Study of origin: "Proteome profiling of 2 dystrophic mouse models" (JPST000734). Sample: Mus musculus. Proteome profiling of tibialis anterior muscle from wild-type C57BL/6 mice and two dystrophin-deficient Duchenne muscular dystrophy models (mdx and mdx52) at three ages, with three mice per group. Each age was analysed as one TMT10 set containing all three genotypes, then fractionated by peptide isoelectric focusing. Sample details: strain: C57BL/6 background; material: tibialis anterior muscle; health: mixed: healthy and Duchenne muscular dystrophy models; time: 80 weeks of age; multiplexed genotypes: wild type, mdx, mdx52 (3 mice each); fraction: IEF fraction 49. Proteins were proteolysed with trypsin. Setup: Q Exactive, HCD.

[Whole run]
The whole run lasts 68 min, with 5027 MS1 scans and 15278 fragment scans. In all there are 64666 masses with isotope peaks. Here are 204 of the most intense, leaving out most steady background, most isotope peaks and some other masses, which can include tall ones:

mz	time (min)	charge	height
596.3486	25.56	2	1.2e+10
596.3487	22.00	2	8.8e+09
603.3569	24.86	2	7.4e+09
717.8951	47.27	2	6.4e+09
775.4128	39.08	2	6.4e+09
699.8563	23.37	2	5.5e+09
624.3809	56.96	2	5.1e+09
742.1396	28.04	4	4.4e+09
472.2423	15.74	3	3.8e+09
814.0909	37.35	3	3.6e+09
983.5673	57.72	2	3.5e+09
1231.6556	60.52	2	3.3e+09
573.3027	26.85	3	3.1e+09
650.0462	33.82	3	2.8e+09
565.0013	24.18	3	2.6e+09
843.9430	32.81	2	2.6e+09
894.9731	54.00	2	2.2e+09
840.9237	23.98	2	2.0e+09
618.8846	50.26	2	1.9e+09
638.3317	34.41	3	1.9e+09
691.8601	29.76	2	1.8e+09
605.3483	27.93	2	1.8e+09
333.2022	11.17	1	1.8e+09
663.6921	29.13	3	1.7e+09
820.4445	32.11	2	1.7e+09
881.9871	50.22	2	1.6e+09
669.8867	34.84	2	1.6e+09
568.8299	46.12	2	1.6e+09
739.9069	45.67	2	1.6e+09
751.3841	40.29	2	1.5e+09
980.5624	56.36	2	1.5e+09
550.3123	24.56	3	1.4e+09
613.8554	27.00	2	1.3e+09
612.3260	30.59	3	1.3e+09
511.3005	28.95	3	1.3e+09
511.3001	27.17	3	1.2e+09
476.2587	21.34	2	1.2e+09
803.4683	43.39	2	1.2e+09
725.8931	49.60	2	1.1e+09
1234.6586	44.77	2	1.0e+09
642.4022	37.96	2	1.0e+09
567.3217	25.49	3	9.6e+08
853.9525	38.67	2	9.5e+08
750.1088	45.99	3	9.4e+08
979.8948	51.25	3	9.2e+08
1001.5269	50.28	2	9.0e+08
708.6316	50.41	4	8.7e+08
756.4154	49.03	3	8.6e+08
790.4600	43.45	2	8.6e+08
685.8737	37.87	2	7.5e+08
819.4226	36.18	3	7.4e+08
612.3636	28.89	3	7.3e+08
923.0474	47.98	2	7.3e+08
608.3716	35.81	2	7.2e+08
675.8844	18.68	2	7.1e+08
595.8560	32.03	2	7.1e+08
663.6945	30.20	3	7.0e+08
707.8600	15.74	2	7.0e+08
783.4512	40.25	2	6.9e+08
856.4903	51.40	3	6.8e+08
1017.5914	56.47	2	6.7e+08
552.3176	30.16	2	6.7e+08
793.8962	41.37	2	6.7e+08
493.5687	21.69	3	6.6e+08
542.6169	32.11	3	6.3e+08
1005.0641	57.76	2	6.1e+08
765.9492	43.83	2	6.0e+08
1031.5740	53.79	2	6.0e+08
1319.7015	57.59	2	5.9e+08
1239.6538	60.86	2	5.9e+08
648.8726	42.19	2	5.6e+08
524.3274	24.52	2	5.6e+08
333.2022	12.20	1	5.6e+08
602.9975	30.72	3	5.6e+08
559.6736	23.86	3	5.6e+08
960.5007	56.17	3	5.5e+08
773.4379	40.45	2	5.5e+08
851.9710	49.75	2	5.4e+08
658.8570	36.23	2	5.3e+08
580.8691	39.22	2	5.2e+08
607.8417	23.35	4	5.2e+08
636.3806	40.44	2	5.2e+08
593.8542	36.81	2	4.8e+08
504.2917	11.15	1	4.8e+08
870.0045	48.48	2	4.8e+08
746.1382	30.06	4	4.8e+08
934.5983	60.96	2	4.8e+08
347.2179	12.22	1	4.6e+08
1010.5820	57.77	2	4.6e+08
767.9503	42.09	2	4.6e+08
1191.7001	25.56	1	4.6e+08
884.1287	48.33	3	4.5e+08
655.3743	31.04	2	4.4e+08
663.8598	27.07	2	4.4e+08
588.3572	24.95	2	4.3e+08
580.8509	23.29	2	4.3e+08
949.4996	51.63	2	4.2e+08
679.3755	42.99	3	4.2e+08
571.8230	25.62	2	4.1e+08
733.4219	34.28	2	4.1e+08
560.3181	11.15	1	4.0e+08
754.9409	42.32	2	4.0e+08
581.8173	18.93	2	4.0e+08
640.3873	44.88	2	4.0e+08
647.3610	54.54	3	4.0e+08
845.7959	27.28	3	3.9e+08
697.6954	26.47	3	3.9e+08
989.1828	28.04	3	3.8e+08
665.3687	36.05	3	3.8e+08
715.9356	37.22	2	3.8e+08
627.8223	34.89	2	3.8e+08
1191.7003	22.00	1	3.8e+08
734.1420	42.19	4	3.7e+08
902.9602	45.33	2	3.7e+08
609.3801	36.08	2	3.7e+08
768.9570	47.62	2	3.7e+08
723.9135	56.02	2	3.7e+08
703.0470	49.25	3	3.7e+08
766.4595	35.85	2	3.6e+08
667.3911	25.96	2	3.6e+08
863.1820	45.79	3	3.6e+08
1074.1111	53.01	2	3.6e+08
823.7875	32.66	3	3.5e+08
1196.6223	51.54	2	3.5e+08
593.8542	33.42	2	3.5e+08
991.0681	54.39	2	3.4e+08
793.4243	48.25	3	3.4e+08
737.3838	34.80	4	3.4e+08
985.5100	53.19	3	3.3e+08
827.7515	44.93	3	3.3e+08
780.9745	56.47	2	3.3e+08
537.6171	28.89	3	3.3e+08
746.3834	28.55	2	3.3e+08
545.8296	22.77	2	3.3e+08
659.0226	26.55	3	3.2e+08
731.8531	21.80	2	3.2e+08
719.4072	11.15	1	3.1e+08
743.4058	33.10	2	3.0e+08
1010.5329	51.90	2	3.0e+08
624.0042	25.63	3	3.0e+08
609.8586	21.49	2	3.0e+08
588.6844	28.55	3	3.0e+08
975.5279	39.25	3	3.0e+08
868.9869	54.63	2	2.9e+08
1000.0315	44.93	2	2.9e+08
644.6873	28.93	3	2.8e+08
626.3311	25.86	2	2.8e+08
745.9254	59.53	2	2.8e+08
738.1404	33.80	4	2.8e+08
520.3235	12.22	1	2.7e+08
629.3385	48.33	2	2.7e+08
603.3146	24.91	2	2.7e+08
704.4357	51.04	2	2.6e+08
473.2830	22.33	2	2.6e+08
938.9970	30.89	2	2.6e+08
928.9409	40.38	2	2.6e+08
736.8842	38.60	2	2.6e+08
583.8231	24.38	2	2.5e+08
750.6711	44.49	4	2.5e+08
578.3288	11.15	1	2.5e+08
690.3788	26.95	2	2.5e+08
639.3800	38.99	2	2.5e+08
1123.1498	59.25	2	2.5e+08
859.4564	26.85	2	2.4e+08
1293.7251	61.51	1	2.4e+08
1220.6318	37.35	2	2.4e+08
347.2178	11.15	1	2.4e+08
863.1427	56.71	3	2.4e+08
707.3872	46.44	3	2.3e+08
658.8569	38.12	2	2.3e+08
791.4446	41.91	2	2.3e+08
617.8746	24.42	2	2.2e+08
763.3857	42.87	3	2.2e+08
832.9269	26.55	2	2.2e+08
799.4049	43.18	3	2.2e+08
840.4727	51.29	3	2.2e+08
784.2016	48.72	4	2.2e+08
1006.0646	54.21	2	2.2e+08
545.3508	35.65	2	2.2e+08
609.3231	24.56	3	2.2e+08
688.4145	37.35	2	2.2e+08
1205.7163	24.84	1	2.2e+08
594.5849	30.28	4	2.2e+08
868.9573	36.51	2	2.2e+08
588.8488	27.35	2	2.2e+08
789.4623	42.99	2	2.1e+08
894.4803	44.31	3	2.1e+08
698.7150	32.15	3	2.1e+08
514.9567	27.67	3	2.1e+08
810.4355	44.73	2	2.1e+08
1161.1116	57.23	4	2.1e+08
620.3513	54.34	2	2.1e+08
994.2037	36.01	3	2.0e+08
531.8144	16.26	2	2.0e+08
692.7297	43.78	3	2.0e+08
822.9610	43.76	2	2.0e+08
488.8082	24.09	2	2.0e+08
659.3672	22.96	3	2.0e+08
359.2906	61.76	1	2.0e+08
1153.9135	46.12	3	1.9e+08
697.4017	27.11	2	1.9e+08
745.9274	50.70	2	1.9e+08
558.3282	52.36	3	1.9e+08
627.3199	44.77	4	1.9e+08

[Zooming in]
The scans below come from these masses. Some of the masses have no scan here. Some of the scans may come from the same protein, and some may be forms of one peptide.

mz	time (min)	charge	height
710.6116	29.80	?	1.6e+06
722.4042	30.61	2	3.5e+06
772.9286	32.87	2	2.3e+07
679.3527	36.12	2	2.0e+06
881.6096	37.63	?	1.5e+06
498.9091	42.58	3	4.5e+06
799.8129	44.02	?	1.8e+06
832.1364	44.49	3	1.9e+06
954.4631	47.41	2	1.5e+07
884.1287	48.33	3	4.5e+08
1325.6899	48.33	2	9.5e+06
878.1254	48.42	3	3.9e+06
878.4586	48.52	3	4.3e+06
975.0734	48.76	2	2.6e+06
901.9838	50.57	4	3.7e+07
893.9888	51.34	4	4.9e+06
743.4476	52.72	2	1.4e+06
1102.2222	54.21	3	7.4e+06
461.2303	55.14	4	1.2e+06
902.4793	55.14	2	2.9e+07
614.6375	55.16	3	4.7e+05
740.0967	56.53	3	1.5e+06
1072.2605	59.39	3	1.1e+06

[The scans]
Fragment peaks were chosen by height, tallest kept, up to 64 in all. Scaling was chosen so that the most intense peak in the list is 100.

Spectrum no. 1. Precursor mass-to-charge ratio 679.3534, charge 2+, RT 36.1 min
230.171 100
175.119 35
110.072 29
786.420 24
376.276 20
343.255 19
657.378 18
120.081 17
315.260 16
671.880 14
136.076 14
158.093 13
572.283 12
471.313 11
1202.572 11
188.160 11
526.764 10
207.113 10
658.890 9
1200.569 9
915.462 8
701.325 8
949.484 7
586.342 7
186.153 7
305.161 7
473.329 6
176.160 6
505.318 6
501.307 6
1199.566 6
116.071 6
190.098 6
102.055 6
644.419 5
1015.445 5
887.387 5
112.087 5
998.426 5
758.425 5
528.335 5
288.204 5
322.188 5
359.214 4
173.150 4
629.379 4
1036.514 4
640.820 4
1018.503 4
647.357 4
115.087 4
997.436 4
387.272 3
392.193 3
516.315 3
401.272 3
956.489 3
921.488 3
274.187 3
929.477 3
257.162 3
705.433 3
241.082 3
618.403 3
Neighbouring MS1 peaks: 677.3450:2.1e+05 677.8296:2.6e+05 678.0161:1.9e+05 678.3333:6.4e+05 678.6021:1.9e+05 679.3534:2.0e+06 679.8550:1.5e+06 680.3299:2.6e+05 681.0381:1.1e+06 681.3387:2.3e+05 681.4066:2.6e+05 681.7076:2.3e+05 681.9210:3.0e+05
Matched peaks: 175.119 [y1+ +R], 322.188 [y2+ +F], 572.283 [y4+ +YS], 701.325 [y5+ +E], 887.387 [y7+ +GE], 1015.445 [y8+ +Q], 343.255 [b1+ +(tmt)-I], 471.313 [b2+ +Q], 528.335 [b3+ +G], 657.378 [b4+ +E], 786.420 [b5+ +E], 949.484 [b6+ +Y], 1036.514 [b7+ +S], 158.093 [y1-NH3+], 305.161 [y2-NH3+], 392.193 [y3-NH3+], 997.436 [y8-H2O+], 998.426 [y8-NH3+], 1018.503 [b7-H2O+], 315.260 [a1+], 629.379 [a4+], 758.425 [a5+], 921.488 [a6+], 102.055 [imm(E)], 112.087 [imm(R-NH3)], 120.081 [imm(F)], 136.076 [imm(Y)], 230.171 [cleaved tag]
Interpretation: (tmt)-IQGEEYSFR
Estimated confidence: very high, 99%
Protein: Titin (Ttn, A2ASS6)

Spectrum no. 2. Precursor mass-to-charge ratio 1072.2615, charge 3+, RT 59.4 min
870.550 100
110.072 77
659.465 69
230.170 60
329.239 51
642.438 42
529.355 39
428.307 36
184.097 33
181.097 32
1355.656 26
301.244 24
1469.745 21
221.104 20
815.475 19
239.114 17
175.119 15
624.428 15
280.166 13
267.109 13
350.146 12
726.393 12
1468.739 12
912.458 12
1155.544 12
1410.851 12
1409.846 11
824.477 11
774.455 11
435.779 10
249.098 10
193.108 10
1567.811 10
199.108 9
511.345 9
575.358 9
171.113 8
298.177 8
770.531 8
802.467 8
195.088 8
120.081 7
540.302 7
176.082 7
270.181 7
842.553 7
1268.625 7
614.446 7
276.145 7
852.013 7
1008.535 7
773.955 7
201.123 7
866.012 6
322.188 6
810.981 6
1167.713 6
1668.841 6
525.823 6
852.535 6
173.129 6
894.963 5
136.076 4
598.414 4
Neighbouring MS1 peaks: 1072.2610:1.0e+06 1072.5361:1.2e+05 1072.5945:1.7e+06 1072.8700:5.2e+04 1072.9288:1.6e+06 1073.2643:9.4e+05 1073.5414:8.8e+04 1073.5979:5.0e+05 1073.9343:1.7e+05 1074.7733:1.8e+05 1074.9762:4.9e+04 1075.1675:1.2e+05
Matched peaks: 175.119 [y1+ +R], 322.188 [y2+ +F], 726.393 [y5+ +QYL], 912.458 [y7+ +GE], 1155.544 [y9+ +NE], 1268.625 [y10+ +L], 1355.656 [y11+ +S], 1468.739 [y12+ +I], 1567.811 [y13+ +V], 329.239 [b1+ +(tmt)-V], 428.307 [b2+ +V], 529.355 [b3+ +T], 642.438 [b4+ +L], 870.550 [b5+ +K(succ)], 435.779 [b5++], 1167.713 [b8+ +PTV], 1409.846 [b10+ +LE], 773.955 [b11++ +H], 824.477 [b12++ +T], 511.345 [b3-H2O+], 624.428 [b4-H2O+], 852.535 [b5-H2O+], 525.823 [b7-H2O++], 575.358 [b8-H2O++], 815.475 [b12-H2O++], 301.244 [a1+], 614.446 [a4+], 842.553 [a5+], 171.113 [internal PT-CO], 173.129 [internal VT-CO], 181.097 [internal PT-H2O], 199.108 [internal PT], 201.123 [internal VT], 221.104 [internal HT-H2O], 239.114 [internal HT], 249.098 [internal EH-H2O], 267.109 [internal EH], 280.166 [internal PTV-H2O], 298.177 [internal PTV], 540.302 [internal TLK(succ)P], 110.072 [imm(H)], 120.081 [imm(F)], 136.076 [imm(Y)], 230.170 [cleaved tag], 774.455 [b11++ iso1], 1410.851 [b10+ iso1], 1469.745 [y12+ iso1]
Interpretation: (tmt)-VVTLK(succ)PTVLEHTVISLNEGEQYLFR
Estimated confidence: high, 90%
Protein: Titin (Ttn, A2ASS6)

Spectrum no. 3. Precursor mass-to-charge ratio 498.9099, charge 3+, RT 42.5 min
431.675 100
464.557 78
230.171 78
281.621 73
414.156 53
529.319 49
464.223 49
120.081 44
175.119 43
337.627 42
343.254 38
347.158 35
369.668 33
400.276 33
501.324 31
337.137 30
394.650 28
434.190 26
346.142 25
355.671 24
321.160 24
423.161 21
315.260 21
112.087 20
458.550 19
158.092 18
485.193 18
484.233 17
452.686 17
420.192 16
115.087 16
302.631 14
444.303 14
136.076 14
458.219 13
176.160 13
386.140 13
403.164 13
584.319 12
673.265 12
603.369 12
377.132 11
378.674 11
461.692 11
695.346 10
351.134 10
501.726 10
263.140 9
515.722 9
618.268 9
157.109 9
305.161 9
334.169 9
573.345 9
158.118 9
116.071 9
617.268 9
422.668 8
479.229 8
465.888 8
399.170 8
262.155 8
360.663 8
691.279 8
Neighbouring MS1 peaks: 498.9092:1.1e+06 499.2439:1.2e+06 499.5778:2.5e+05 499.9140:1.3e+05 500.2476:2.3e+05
Matched peaks: 175.119 [y1+ +R], 584.319 [y4+ +YVF], 461.692 [y7++ +GNE(ca)], 343.254 [b1+ +(tmt)-L], 444.303 [b2+ +T], 573.345 [b3+ +E], 157.109 [y1-H2O+], 158.092 [y1-NH3+], 305.161 [y2-NH3+], 452.686 [y7-H2O++], 315.260 [a1+], 112.087 [imm(R-NH3)], 120.081 [imm(F)], 136.076 [imm(Y)], 230.171 [cleaved tag]
Interpretation: (tmt)-LTEGNEYVFR, carrying a calcium ion in place of two protons (+37.947 Da) at an undetermined site
Estimated confidence: low, 55%
Protein: Titin (Ttn, A2ASS6), if the peptide is right

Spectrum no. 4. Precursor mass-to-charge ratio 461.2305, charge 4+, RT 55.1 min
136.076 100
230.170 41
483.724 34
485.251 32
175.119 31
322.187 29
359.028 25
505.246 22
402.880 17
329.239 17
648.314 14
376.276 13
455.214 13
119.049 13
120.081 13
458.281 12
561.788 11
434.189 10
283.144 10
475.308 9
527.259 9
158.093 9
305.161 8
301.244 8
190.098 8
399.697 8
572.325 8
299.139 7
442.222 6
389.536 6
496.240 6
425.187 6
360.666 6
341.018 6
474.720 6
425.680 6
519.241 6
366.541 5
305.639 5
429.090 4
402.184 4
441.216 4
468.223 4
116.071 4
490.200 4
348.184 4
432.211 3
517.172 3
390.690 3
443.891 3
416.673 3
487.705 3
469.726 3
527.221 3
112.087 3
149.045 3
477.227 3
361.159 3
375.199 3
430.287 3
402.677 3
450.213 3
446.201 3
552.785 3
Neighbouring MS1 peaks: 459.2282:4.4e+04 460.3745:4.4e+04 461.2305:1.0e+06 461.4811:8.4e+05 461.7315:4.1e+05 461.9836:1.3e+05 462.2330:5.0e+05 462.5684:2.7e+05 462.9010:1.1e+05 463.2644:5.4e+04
Matched peaks: 175.119 [y1+ +R], 322.187 [y2+ +F], 485.251 [y3+ +Y], 648.314 [y4+ +Y], 329.239 [b1+ +(tmt)-V], 496.240 [b2+ +E(k)], 158.093 [y1-NH3+], 305.161 [y2-NH3+], 468.223 [y3-NH3+], 301.244 [a1+], 112.087 [imm(R-NH3)], 120.081 [imm(F)], 136.076 [imm(Y)], 230.170 [cleaved tag]
Interpretation: (tmt)-VENLTEGAIYYFR, carrying a potassium ion in place of a proton (+37.956 Da) at an undetermined site
Estimated confidence: high, 90%
Protein: Titin (Ttn, A2ASS6)

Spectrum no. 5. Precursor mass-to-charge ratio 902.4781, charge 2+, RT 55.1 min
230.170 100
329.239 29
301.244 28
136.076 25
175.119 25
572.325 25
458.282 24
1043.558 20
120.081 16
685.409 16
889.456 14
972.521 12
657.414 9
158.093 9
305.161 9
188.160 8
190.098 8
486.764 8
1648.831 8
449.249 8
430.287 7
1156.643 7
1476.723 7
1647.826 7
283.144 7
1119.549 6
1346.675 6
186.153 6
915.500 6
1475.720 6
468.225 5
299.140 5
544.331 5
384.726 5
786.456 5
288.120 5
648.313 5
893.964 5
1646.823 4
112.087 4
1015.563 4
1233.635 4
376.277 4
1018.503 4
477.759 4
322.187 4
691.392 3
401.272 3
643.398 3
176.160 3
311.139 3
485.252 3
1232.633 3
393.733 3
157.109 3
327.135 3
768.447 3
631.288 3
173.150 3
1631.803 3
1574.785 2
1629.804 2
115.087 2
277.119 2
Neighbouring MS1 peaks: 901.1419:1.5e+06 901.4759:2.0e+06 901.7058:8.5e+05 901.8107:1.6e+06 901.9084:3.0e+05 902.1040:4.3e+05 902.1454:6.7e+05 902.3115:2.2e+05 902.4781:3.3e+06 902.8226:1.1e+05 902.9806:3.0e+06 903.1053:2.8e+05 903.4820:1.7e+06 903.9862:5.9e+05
Compared with scan 4, the neutral mass is about 37.95 Da lighter. The peaks in common include that scan's b1+, y1+, y2+, y3+ and y4+. Moved by the same mass: scan 4's b2+ to 458.282.
Matched peaks: 175.119 [y1+ +R], 322.187 [y2+ +F], 485.252 [y3+ +Y], 648.313 [y4+ +Y], 889.456 [y7+ +GAI], 1018.503 [y8+ +E], 1119.549 [y9+ +T], 1232.633 [y10+ +L], 1346.675 [y11+ +N], 1475.720 [y12+ +E], 329.239 [b1+ +(tmt)-V], 458.282 [b2+ +E], 572.325 [b3+ +N], 685.409 [b4+ +L], 786.456 [b5+ +T], 915.500 [b6+ +E], 972.521 [b7+ +G], 1043.558 [b8+ +A], 1156.643 [b9+ +I], 157.109 [y1-H2O+], 158.093 [y1-NH3+], 305.161 [y2-NH3+], 468.225 [y3-NH3+], 631.288 [y4-NH3+], 768.447 [b5-H2O+], 301.244 [a1+], 430.287 [a2+], 544.331 [a3+], 657.414 [a4+], 1015.563 [a8+], 893.964 [precursor-NH3++], 283.144 [internal YF-CO], 288.120 [internal TEG], 299.140 [internal YY-CO], 311.139 [internal YF], 327.135 [internal YY], 112.087 [imm(R-NH3)], 120.081 [imm(F)], 136.076 [imm(Y)], 230.170 [cleaved tag], 1233.635 [y10+ iso1], 1476.723 [y12+ iso1]
Interpretation: (tmt)-VENLTEGAIYYFR
Estimated confidence: very high, 99%
Protein: Titin (Ttn, A2ASS6)

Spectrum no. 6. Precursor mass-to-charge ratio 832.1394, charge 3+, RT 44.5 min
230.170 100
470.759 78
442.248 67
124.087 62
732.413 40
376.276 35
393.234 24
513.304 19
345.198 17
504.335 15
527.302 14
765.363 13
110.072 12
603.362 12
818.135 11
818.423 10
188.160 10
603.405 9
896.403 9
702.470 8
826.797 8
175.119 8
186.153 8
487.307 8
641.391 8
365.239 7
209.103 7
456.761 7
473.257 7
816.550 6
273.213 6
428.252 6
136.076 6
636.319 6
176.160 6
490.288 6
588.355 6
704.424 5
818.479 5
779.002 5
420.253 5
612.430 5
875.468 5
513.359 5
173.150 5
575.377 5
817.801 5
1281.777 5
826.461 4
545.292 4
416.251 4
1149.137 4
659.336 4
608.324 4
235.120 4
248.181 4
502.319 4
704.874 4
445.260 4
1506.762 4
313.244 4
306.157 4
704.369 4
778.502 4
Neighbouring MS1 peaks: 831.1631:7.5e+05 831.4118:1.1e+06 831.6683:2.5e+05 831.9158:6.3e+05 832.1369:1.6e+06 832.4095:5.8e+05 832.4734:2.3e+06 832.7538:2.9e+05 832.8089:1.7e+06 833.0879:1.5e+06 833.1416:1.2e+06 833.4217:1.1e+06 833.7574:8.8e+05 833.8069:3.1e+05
Matched peaks: 376.276 [y1+ +K(tmt)], 504.335 [y2+ +Q], 603.405 [y3+ +V], 702.470 [y4+ +V], 487.307 [y6++ +DR], 345.198 [b1+ +(tmt)-D], 473.257 [b2+ +Q], 636.319 [b3+ +Y], 765.363 [b4+ +E], 896.403 [b5+ +M], 704.369 [b8++ +PGK(tmt)], 818.423 [b10++ +LD], 445.260 [a2+], 608.324 [a3+], 136.076 [imm(Y)], 230.170 [cleaved tag], 704.874 [b8++ iso1]
Interpretation: (tmt)-DQYEMPGK(tmt)LDRVVQK(tmt) isolated at M+1
Estimated confidence: high, 90%
Protein: Titin (Ttn, A2ASS6)

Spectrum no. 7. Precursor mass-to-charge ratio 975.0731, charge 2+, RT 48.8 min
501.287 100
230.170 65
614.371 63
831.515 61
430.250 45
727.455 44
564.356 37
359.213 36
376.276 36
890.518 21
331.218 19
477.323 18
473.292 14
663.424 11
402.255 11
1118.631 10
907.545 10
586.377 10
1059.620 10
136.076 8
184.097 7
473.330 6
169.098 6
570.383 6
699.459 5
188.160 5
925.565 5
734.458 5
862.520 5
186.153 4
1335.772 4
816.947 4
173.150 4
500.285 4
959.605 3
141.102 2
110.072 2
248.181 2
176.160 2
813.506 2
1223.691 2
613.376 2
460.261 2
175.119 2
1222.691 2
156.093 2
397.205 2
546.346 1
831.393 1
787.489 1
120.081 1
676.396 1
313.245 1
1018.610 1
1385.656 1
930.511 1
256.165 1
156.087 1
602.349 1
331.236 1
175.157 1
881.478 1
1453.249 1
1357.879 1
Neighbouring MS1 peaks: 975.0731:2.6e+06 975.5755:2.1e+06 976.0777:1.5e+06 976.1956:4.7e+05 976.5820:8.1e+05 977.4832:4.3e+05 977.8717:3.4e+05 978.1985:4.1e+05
Matched peaks: 376.276 [y1+ +K(tmt)], 477.323 [y2+ +T], 564.356 [y3+ +S], 663.424 [y4+ +V], 734.458 [y5+ +A], 831.515 [y6+ +P], 1059.620 [y7+ +K(succ)], 1222.691 [y8+ +Y], 1335.772 [y9+ +L], 359.213 [b1+ +(tmt)-E], 430.250 [b2+ +A], 501.287 [b3+ +A], 614.371 [b4+ +I], 727.455 [b5+ +L], 890.518 [b6+ +Y], 1118.631 [b7+ +K(succ)], 546.346 [y3-H2O+], 813.506 [y6-H2O+], 331.218 [a1+], 402.255 [a2+], 473.292 [a3+], 586.377 [a4+], 699.459 [a5+], 862.520 [a6+], 141.102 [internal PA-CO], 169.098 [internal PA], 256.165 [internal AAI], 397.205 [internal K(succ)PA], 136.076 [imm(Y)], 230.170 [cleaved tag], 1223.691 [y8+ iso1]
Interpretation: (tmt)-EAAILYK(succ)PAVSTK(tmt)
Estimated confidence: high, 90%
Protein: Titin (Ttn, A2ASS6)

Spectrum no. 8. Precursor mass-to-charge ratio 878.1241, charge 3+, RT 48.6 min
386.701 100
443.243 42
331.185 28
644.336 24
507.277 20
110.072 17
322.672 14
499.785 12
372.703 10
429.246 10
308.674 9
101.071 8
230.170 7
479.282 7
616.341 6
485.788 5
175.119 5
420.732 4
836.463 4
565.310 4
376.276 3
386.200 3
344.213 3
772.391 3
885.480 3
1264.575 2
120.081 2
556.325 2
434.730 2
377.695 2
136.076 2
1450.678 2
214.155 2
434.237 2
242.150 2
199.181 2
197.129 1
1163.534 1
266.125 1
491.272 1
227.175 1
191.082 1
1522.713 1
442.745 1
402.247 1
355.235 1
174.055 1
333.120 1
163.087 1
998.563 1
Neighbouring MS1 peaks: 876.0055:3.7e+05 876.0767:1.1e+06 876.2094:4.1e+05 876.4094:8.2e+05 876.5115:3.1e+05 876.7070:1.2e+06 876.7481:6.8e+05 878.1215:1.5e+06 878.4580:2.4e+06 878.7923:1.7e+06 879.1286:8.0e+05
Matched peaks: 175.119 [y1+ +R], 402.247 [y3+ +QV], 565.310 [y4+ +Y], 836.463 [y7+ +ATV], 1163.534 [y10+ +D(-h2o)DD], 1264.575 [y11+ +T], 1450.678 [y13+ +SV], 344.213 [b2+ +(tmt)-GG], 507.277 [b3+ +Y], 644.336 [b4+ +H], 322.672 [b4++], 772.391 [b5+ +Q], 386.701 [b5++], 885.480 [b6+ +L], 443.243 [b6++], 998.563 [b7+ +I], 499.785 [b7++], 556.325 [b8++ +I], 377.695 [b5-H2O++], 434.237 [b6-H2O++], 434.730 [b6-NH3++], 491.272 [b7-NH3++], 479.282 [a3+], 616.341 [a4+], 199.181 [internal LI-CO], 214.155 [internal QL-CO], 227.175 [internal LI], 242.150 [internal QL], 266.125 [internal HQ], 355.235 [internal QLI], 101.071 [imm(Q)], 110.072 [imm(H)], 136.076 [imm(Y)], 230.170 [cleaved tag]
Interpretation: (tmt)-GGYHQLIIASVTD(-h2o)DDATVYQVR
Estimated confidence: very low, 30%
Alternative assignments: (tmt)-GGYHQLIIASVTDD(-h2o)DATVYQVR - very low, 30%; (tmt)-GGYHQLIIASVTDDD(-h2o)ATVYQVR - very low, 30%
Localization is not certain.
Protein: Titin (Ttn, A2ASS6)

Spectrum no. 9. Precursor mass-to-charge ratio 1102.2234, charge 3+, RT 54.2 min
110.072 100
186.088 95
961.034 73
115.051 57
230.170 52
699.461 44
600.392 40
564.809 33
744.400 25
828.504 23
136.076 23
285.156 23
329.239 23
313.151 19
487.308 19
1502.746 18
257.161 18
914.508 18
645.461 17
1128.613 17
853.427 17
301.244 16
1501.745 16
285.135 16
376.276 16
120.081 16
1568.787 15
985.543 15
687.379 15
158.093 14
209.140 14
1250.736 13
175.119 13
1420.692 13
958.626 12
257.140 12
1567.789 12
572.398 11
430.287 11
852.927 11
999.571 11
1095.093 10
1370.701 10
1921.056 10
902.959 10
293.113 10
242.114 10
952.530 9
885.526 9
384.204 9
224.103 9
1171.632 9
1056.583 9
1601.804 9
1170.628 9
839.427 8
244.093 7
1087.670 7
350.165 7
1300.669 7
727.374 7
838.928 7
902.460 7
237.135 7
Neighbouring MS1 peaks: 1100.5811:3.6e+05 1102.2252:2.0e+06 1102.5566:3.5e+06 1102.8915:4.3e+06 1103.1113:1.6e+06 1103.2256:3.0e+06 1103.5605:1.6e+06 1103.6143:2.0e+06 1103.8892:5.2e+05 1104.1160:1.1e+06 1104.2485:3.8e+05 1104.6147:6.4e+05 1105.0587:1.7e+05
Matched peaks: 175.119 [y1+ +R], 687.379 [y7+], 744.400 [y8+ +G], 914.508 [y10+ +GI], 985.543 [y11+ +A], 1056.583 [y12+ +A], 1170.628 [y13+ +N], 1370.701 [y15+ +AE], 1501.745 [y16+ +M], 329.239 [b1+ +(tmt)-V], 430.287 [b2+ +T], 487.308 [b3+ +G], 600.392 [b4+ +L], 699.461 [b5+ +V], 828.504 [b6+ +E], 885.526 [b7+ +G], 999.571 [b8+ +N], 1128.613 [b9+ +E], 1567.789 [b12+ +YEF], 852.927 [b13++ +H], 902.460 [b14++ +V], 158.093 [y1-NH3+], 727.374 [y8-NH3+], 301.244 [a1+], 572.398 [a4+], 186.088 [internal NA], 209.140 [internal HV-CO], 237.135 [internal HV], 244.093 [internal NE], 257.140 [internal FH-CO], 285.135 [internal FH], 293.113 [internal EY], 313.151 [internal GPAS], 384.204 [internal FHV], 110.072 [imm(H)], 120.081 [imm(F)], 136.076 [imm(Y)], 230.170 [cleaved tag], 853.427 [b13++ iso1], 902.959 [b14++ iso1], 1171.632 [y13+ iso1], 1502.746 [y16+ iso1], 1568.787 [b12+ iso1]
Interpretation: (tmt)-VTGLVEGNEYEFHVMAENAAGIGPASGISR
Estimated confidence: very high, 99%
Protein: Titin (Ttn, A2ASS6)

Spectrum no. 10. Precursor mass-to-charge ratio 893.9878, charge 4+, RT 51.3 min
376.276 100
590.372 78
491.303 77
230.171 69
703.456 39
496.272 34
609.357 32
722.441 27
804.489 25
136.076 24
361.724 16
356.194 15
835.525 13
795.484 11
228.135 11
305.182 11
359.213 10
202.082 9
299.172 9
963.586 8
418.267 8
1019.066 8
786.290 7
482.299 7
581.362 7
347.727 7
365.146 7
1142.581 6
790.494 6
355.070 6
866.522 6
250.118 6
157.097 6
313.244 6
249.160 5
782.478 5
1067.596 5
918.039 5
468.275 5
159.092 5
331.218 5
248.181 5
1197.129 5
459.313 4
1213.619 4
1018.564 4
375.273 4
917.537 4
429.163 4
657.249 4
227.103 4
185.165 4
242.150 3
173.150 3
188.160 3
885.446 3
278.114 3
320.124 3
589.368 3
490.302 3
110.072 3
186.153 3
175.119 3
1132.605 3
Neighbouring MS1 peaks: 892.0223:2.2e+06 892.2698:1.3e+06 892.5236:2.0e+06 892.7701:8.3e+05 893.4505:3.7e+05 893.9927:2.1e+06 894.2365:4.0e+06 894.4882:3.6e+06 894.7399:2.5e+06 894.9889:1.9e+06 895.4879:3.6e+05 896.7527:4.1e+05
Matched peaks: 376.276 [y1+ +K(tmt)], 491.303 [y2+ +D], 590.372 [y3+ +V], 703.456 [y4+ +L], 866.522 [y5+ +Y], 1067.596 [y7+ +SN], 359.213 [b1+ +(tmt)-E], 496.272 [b2+ +H], 609.357 [b3+ +I], 305.182 [b3++], 722.441 [b4+ +I], 361.724 [b4++], 835.525 [b5+ +I], 418.267 [b5++], 963.586 [b6+ +Q], 482.299 [b6++], 804.489 [b9++ +WTK(tmt)], 917.537 [b11++ +PE], 1018.564 [b13++ +SD], 1132.605 [b16++ +GGN], 1197.129 [b17++ +E], 795.484 [b9-H2O++], 331.218 [a1+], 468.275 [a2+], 581.362 [a3+], 202.082 [internal SN], 227.103 [internal PE], 242.150 [internal IQ], 250.118 [internal NY-CO], 278.114 [internal NY], 365.146 [internal SNY], 429.163 [internal PESD], 459.313 [internal TK(tmt)], 110.072 [imm(H)], 136.076 [imm(Y)], 159.092 [imm(W)], 230.171 [cleaved tag], 918.039 [b11++ iso1], 1019.066 [b13++ iso1]
Interpretation: (tmt)-EHIIIQWTK(tmt)PESDGGNEISNYLVDK(tmt)
Estimated confidence: very high, 99%
Protein: Titin (Ttn, A2ASS6)

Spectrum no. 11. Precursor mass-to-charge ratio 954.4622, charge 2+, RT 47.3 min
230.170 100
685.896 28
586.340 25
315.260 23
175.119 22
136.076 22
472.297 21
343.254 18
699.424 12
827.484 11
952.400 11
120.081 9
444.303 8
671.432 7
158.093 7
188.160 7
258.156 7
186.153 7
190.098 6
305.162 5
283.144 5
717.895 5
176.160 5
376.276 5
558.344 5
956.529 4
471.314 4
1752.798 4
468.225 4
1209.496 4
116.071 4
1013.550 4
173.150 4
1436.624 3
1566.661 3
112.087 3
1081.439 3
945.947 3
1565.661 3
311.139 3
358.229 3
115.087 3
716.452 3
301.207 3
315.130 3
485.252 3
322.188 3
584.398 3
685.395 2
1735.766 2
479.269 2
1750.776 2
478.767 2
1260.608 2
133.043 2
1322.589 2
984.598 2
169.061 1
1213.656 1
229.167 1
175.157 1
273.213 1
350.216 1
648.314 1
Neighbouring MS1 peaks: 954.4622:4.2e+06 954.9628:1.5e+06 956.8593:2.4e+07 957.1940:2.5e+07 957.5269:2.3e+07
Matched peaks: 175.119 [y1+ +R], 322.188 [y2+ +F], 485.252 [y3+ +Y], 648.314 [y4+ +Y], 952.400 [y7+ +GC(cam)S], 1081.439 [y8+ +E], 1209.496 [y9+ +Q], 1322.589 [y10+ +L], 1436.624 [y11+ +N], 1565.661 [y12+ +E], 343.254 [b1+ +(tmt)-I], 472.297 [b2+ +E], 586.340 [b3+ +N], 699.424 [b4+ +L], 827.484 [b5+ +Q], 956.529 [b6+ +E], 1013.550 [b7+ +G], 1260.608 [b9+ +C(cam)S], 158.093 [y1-NH3+], 305.162 [y2-NH3+], 468.225 [y3-NH3+], 315.260 [a1+], 444.303 [a2+], 558.344 [a3+], 671.432 [a4+], 945.947 [precursor-NH3++], 283.144 [internal YF-CO], 311.139 [internal YF], 315.130 [internal QEG], 112.087 [imm(R-NH3)], 120.081 [imm(F)], 133.043 [imm(C(cam))], 136.076 [imm(Y)], 230.170 [cleaved tag], 1566.661 [y12+ iso1]
Interpretation: (tmt)-IENLQEGC(cam)SYYFR
Estimated confidence: very high, 99%
Protein: Titin (Ttn, A2ASS6)

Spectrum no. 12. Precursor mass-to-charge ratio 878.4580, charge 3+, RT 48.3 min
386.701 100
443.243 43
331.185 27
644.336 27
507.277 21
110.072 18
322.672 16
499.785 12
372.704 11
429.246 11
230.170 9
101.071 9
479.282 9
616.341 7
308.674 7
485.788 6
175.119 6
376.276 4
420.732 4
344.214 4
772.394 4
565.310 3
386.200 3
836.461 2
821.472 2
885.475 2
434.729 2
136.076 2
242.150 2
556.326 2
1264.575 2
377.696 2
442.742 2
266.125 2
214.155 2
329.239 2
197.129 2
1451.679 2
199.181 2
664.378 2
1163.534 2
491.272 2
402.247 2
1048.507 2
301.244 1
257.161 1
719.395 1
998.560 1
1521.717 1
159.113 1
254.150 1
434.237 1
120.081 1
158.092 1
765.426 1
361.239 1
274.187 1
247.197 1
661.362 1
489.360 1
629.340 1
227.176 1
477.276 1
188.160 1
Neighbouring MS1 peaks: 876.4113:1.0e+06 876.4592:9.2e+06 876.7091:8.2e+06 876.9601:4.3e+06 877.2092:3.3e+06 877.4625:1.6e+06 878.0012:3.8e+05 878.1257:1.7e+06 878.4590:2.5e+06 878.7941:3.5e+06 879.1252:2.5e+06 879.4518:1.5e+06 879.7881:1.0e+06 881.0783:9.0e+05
Matched peaks: none
Interpretation: unassigned

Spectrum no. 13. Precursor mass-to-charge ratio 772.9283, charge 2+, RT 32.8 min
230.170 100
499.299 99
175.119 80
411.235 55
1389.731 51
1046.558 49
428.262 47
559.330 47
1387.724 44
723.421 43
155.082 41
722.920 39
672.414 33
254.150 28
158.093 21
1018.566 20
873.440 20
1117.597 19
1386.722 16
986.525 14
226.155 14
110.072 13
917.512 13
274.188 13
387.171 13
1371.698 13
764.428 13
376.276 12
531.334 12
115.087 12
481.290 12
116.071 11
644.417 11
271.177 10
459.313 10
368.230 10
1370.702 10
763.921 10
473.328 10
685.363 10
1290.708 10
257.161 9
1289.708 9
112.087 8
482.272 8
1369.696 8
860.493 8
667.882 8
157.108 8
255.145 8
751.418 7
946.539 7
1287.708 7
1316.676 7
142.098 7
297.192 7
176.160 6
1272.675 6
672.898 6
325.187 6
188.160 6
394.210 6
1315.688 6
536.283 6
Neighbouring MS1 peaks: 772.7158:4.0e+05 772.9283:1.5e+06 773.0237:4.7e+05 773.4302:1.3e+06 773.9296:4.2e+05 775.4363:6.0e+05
Matched peaks: 175.119 [y1+ +R], 274.188 [y2+ +V], 428.262 [y4+ +PG], 499.299 [y5+ +A], 685.363 [y7+ +GE], 873.440 [y9+ +TS], 986.525 [y10+ +L], 559.330 [b2+ +(tmt)-TK(succ)], 672.414 [b3+ +L], 860.493 [b5+ +TS], 917.512 [b6+ +G], 1046.558 [b7+ +E], 1117.597 [b8+ +A], 157.108 [y1-H2O+], 158.093 [y1-NH3+], 257.161 [y2-NH3+], 411.235 [y4-NH3+], 482.272 [y5-NH3+], 531.334 [a2+], 644.417 [a3+], 1018.566 [a7+], 763.921 [precursor-H2O++], 155.082 [internal PG], 254.150 [internal PGV], 325.187 [internal APGV], 112.087 [imm(R-NH3)], 230.170 [cleaved tag], 764.428 [precursor-H2O++ iso1]
Interpretation: (tmt)-TK(succ)LTSGEAPGVR
Estimated confidence: high, 90%
Protein: Titin (Ttn, A2ASS6)

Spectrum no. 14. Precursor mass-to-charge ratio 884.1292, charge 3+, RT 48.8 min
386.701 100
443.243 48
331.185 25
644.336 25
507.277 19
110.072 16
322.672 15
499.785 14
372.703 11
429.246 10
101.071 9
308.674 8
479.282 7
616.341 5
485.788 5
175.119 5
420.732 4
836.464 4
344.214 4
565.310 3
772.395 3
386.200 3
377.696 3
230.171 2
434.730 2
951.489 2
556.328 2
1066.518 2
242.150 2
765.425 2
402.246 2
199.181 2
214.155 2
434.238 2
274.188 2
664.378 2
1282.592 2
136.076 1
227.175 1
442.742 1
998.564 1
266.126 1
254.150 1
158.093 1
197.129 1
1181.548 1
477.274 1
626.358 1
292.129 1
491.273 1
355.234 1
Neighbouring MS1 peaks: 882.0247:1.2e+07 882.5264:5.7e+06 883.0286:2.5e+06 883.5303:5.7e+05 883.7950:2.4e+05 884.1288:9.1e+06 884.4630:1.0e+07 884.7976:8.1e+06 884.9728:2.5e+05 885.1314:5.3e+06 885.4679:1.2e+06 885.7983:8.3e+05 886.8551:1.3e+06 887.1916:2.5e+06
Matched peaks: 175.119 [y1+ +R], 274.188 [y2+ +V], 402.246 [y3+ +Q], 565.310 [y4+ +Y], 664.378 [y5+ +V], 765.425 [y6+ +T], 836.464 [y7+ +A], 951.489 [y8+ +D], 1066.518 [y9+ +D], 1181.548 [y10+ +D], 1282.592 [y11+ +T], 344.214 [b2+ +(tmt)-GG], 507.277 [b3+ +Y], 644.336 [b4+ +H], 322.672 [b4++], 772.395 [b5+ +Q], 386.701 [b5++], 443.243 [b6++ +L], 998.564 [b7+ +I], 499.785 [b7++], 556.328 [b8++ +I], 158.093 [y1-NH3+], 377.696 [b5-H2O++], 434.238 [b6-H2O++], 434.730 [b6-NH3++], 491.273 [b7-NH3++], 626.358 [b10-H2O++], 479.282 [a3+], 616.341 [a4+], 199.181 [internal LI-CO], 214.155 [internal QL-CO], 227.175 [internal LI], 242.150 [internal QL], 266.126 [internal HQ], 292.129 [internal YQ], 355.234 [internal QLI], 101.071 [imm(Q)], 110.072 [imm(H)], 136.076 [imm(Y)], 230.171 [cleaved tag]
Interpretation: (tmt)-GGYHQLIIASVTDDDATVYQVR
Estimated confidence: very high, 99%
Protein: Titin (Ttn, A2ASS6)

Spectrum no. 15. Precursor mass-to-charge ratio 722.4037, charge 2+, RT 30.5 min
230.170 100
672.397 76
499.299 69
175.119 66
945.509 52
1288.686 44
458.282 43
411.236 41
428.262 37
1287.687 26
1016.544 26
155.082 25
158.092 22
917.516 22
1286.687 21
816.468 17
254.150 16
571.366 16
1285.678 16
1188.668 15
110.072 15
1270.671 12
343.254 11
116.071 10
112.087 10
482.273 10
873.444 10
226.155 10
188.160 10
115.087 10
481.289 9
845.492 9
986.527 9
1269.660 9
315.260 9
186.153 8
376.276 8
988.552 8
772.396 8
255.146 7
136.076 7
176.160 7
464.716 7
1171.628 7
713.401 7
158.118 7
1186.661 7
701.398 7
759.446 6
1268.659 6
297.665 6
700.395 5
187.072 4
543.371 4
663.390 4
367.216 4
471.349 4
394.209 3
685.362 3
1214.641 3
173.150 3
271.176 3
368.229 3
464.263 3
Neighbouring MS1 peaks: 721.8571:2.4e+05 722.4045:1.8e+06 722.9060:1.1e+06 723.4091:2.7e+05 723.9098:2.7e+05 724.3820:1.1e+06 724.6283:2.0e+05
Against scan 13, the neutral mass is about 101.05 Da lighter. Shared peaks include that scan's y1+, y4+, y5+, y7+, y9+ and y10+. Shifted by that mass: scan 13's b2+ to 458.282 (b1+ here), b3+ to 571.366 (b2+ here), b5+ to 759.446 (b4+ here), b6+ to 816.468 (b5+ here), b7+ to 945.509 (b6+ here).
Matched peaks: 175.119 [y1+ +R], 428.262 [y4+ +PGV], 499.299 [y5+ +A], 685.362 [y7+ +GE], 772.396 [y8+ +S], 873.444 [y9+ +T], 986.527 [y10+ +L], 458.282 [b1+ +(tmt)-K(succ)], 571.366 [b2+ +L], 759.446 [b4+ +TS], 816.468 [b5+ +G], 945.509 [b6+ +E], 1016.544 [b7+ +A], 158.092 [y1-NH3+], 411.236 [y4-NH3+], 482.273 [y5-NH3+], 543.371 [a2+], 917.516 [a6+], 988.552 [a7+], 713.401 [precursor-H2O++], 155.082 [internal PG], 187.072 [internal GE], 254.150 [internal PGV], 112.087 [imm(R-NH3)], 230.170 [cleaved tag]
Interpretation: (tmt)-K(succ)LTSGEAPGVR
Estimated confidence: high, 90%
Protein: Titin (Ttn, A2ASS6)

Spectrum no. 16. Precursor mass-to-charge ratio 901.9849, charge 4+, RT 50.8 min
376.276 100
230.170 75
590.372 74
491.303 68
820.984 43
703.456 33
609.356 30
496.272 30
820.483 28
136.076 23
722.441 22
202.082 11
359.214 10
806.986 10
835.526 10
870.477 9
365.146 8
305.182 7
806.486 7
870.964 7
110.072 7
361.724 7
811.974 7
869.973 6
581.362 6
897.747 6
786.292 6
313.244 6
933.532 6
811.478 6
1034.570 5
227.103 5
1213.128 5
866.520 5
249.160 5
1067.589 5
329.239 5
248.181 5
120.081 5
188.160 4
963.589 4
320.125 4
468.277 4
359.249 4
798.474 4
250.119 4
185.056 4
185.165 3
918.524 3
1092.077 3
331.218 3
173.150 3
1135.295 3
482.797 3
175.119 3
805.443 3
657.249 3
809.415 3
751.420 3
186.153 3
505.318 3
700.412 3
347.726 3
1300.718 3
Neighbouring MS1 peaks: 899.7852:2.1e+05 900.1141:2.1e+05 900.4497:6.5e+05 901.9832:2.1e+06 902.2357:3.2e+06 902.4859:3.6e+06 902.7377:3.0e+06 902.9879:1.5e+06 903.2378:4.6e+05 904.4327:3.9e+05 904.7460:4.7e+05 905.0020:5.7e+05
Compared with scan 10, this peptide measures about 31.99 Da heavier. Shared peaks include scan 10's b5+, b6+, y1+, y2+, y3+, y4+, y5+ and y7+. Moved by the same mass, divided by the ion's charge: scan 10's b9++ to 820.483, b11++ to 933.532, b13++ to 1034.570, b17++ to 1213.128.
Matched peaks: 376.276 [y1+ +K(tmt)], 491.303 [y2+ +D], 590.372 [y3+ +V], 703.456 [y4+ +L], 866.520 [y5+ +Y], 1067.589 [y7+ +SN], 359.214 [b1+ +(tmt)-E], 496.272 [b2+ +H], 609.356 [b3+ +I], 305.182 [b3++], 722.441 [b4+ +I], 361.724 [b4++], 835.526 [b5+ +I], 963.589 [b6+ +Q], 820.483 [b9++ +W(diox)TK(tmt)], 933.532 [b11++ +PE], 1034.570 [b13++ +SD], 1213.128 [b17++], 359.249 [y1-NH3+], 811.478 [b9-H2O++], 811.974 [b9-NH3++], 331.218 [a1+], 468.277 [a2+], 581.362 [a3+], 202.082 [internal SN], 227.103 [internal PE], 320.125 [internal W(diox)T], 365.146 [internal SNY], 805.443 [internal QW(diox)TK(tmt)], 110.072 [imm(H)], 136.076 [imm(Y)], 230.170 [cleaved tag], 820.984 [b9++ iso1]
Interpretation: (tmt)-EHIIIQW(diox)TK(tmt)PESDGGNEISNYLVDK(tmt)
Estimated confidence: high, 85%
Protein: Titin (Ttn, A2ASS6)

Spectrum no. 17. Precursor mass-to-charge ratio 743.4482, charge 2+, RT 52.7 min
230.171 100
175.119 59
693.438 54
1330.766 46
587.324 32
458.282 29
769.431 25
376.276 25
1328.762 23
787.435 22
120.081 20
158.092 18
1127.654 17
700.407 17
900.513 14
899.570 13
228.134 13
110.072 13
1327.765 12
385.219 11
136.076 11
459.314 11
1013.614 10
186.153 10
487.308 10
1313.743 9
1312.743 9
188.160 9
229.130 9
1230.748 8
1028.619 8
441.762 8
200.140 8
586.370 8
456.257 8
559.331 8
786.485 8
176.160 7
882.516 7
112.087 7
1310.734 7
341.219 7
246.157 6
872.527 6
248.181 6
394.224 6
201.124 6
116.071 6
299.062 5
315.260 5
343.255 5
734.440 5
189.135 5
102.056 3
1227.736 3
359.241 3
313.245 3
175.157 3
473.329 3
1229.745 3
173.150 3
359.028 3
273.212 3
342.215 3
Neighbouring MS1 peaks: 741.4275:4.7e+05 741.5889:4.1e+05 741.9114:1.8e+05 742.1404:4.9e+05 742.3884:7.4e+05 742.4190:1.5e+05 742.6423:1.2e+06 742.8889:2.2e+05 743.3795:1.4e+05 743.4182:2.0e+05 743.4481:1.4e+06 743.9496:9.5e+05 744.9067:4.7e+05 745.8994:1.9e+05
Matched peaks: 175.119 [y1+ +R], 246.157 [y2+ +A], 359.241 [y3+ +I], 586.370 [y5+ +LN], 786.485 [y7+ +SI], 899.570 [y8+ +I], 1028.619 [y9+ +E], 458.282 [b1+ +(tmt)-K(succ)], 587.324 [b2+ +E], 700.407 [b3+ +I], 787.435 [b4+ +S], 1013.614 [b6+ +IL], 1127.654 [b7+ +N], 158.092 [y1-NH3+], 229.130 [y2-NH3+], 342.215 [y3-NH3+], 456.257 [y4-NH3+], 769.431 [b4-H2O+], 882.516 [b5-H2O+], 441.762 [b5-H2O++], 559.331 [a2+], 734.440 [precursor-H2O++], 341.219 [internal ILN], 102.056 [imm(E)], 112.087 [imm(R-NH3)], 230.171 [cleaved tag]
Interpretation: (tmt)-K(succ)EISILNIAR
Estimated confidence: high, 90%
Protein: Titin (Ttn, A2ASS6)

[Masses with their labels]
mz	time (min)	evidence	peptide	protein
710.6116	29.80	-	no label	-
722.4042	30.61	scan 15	(tmt)-K(succ)LTSGEAPGVR	Ttn
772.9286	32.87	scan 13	(tmt)-TK(succ)LTSGEAPGVR	Ttn
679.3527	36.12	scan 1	(tmt)-IQGEEYSFR	Ttn
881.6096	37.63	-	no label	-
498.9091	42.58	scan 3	(tmt)-LTEGNEYVFR and a calcium ion in place of two protons (+37.947 Da), position not fixed by the fragments (uncertain)	Ttn, if the peptide is right
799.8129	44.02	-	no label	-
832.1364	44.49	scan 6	(tmt)-DQYEMPGK(tmt)LDRVVQK(tmt) isolated at M+1	Ttn
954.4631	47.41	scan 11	(tmt)-IENLQEGC(cam)SYYFR	Ttn
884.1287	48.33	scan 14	(tmt)-GGYHQLIIASVTDDDATVYQVR	Ttn
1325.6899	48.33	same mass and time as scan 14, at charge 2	(tmt)-GGYHQLIIASVTDDDATVYQVR	Ttn
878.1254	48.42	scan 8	(tmt)-GGYHQLIIASVTD(-h2o)DDATVYQVR (site uncertain)	Ttn
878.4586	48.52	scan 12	no label	-
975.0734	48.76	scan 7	(tmt)-EAAILYK(succ)PAVSTK(tmt)	Ttn
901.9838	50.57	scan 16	(tmt)-EHIIIQW(diox)TK(tmt)PESDGGNEISNYLVDK(tmt)	Ttn
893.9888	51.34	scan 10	(tmt)-EHIIIQWTK(tmt)PESDGGNEISNYLVDK(tmt)	Ttn
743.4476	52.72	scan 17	(tmt)-K(succ)EISILNIAR	Ttn
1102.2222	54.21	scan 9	(tmt)-VTGLVEGNEYEFHVMAENAAGIGPASGISR	Ttn
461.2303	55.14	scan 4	(tmt)-VENLTEGAIYYFR, carrying a potassium ion in place of a proton (+37.956 Da) at an undetermined site	Ttn
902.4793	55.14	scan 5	(tmt)-VENLTEGAIYYFR	Ttn
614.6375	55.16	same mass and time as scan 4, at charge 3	(tmt)-VENLTEGAIYYFR, carrying a potassium ion in place of a proton (+37.956 Da) at an undetermined site	Ttn
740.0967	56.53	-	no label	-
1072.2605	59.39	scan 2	(tmt)-VVTLK(succ)PTVLEHTVISLNEGEQYLFR	Ttn

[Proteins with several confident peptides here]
- Scans 1, 2, 4, 5, 6, 7, 8, 9, 10, 11, 13, 14, 15, 16 and 17: 12 peptides of Titin (Ttn, A2ASS6). These scans cover residues 23901-23909, 25965-25977, 27048-27060, 30003-30032, 31043-31067, 31473-31497, 32314-32325, 32771-32792, 33083-33092, 33725-33737 and 33796-33810 of its 35213 residues. Scan 3 may belong here too.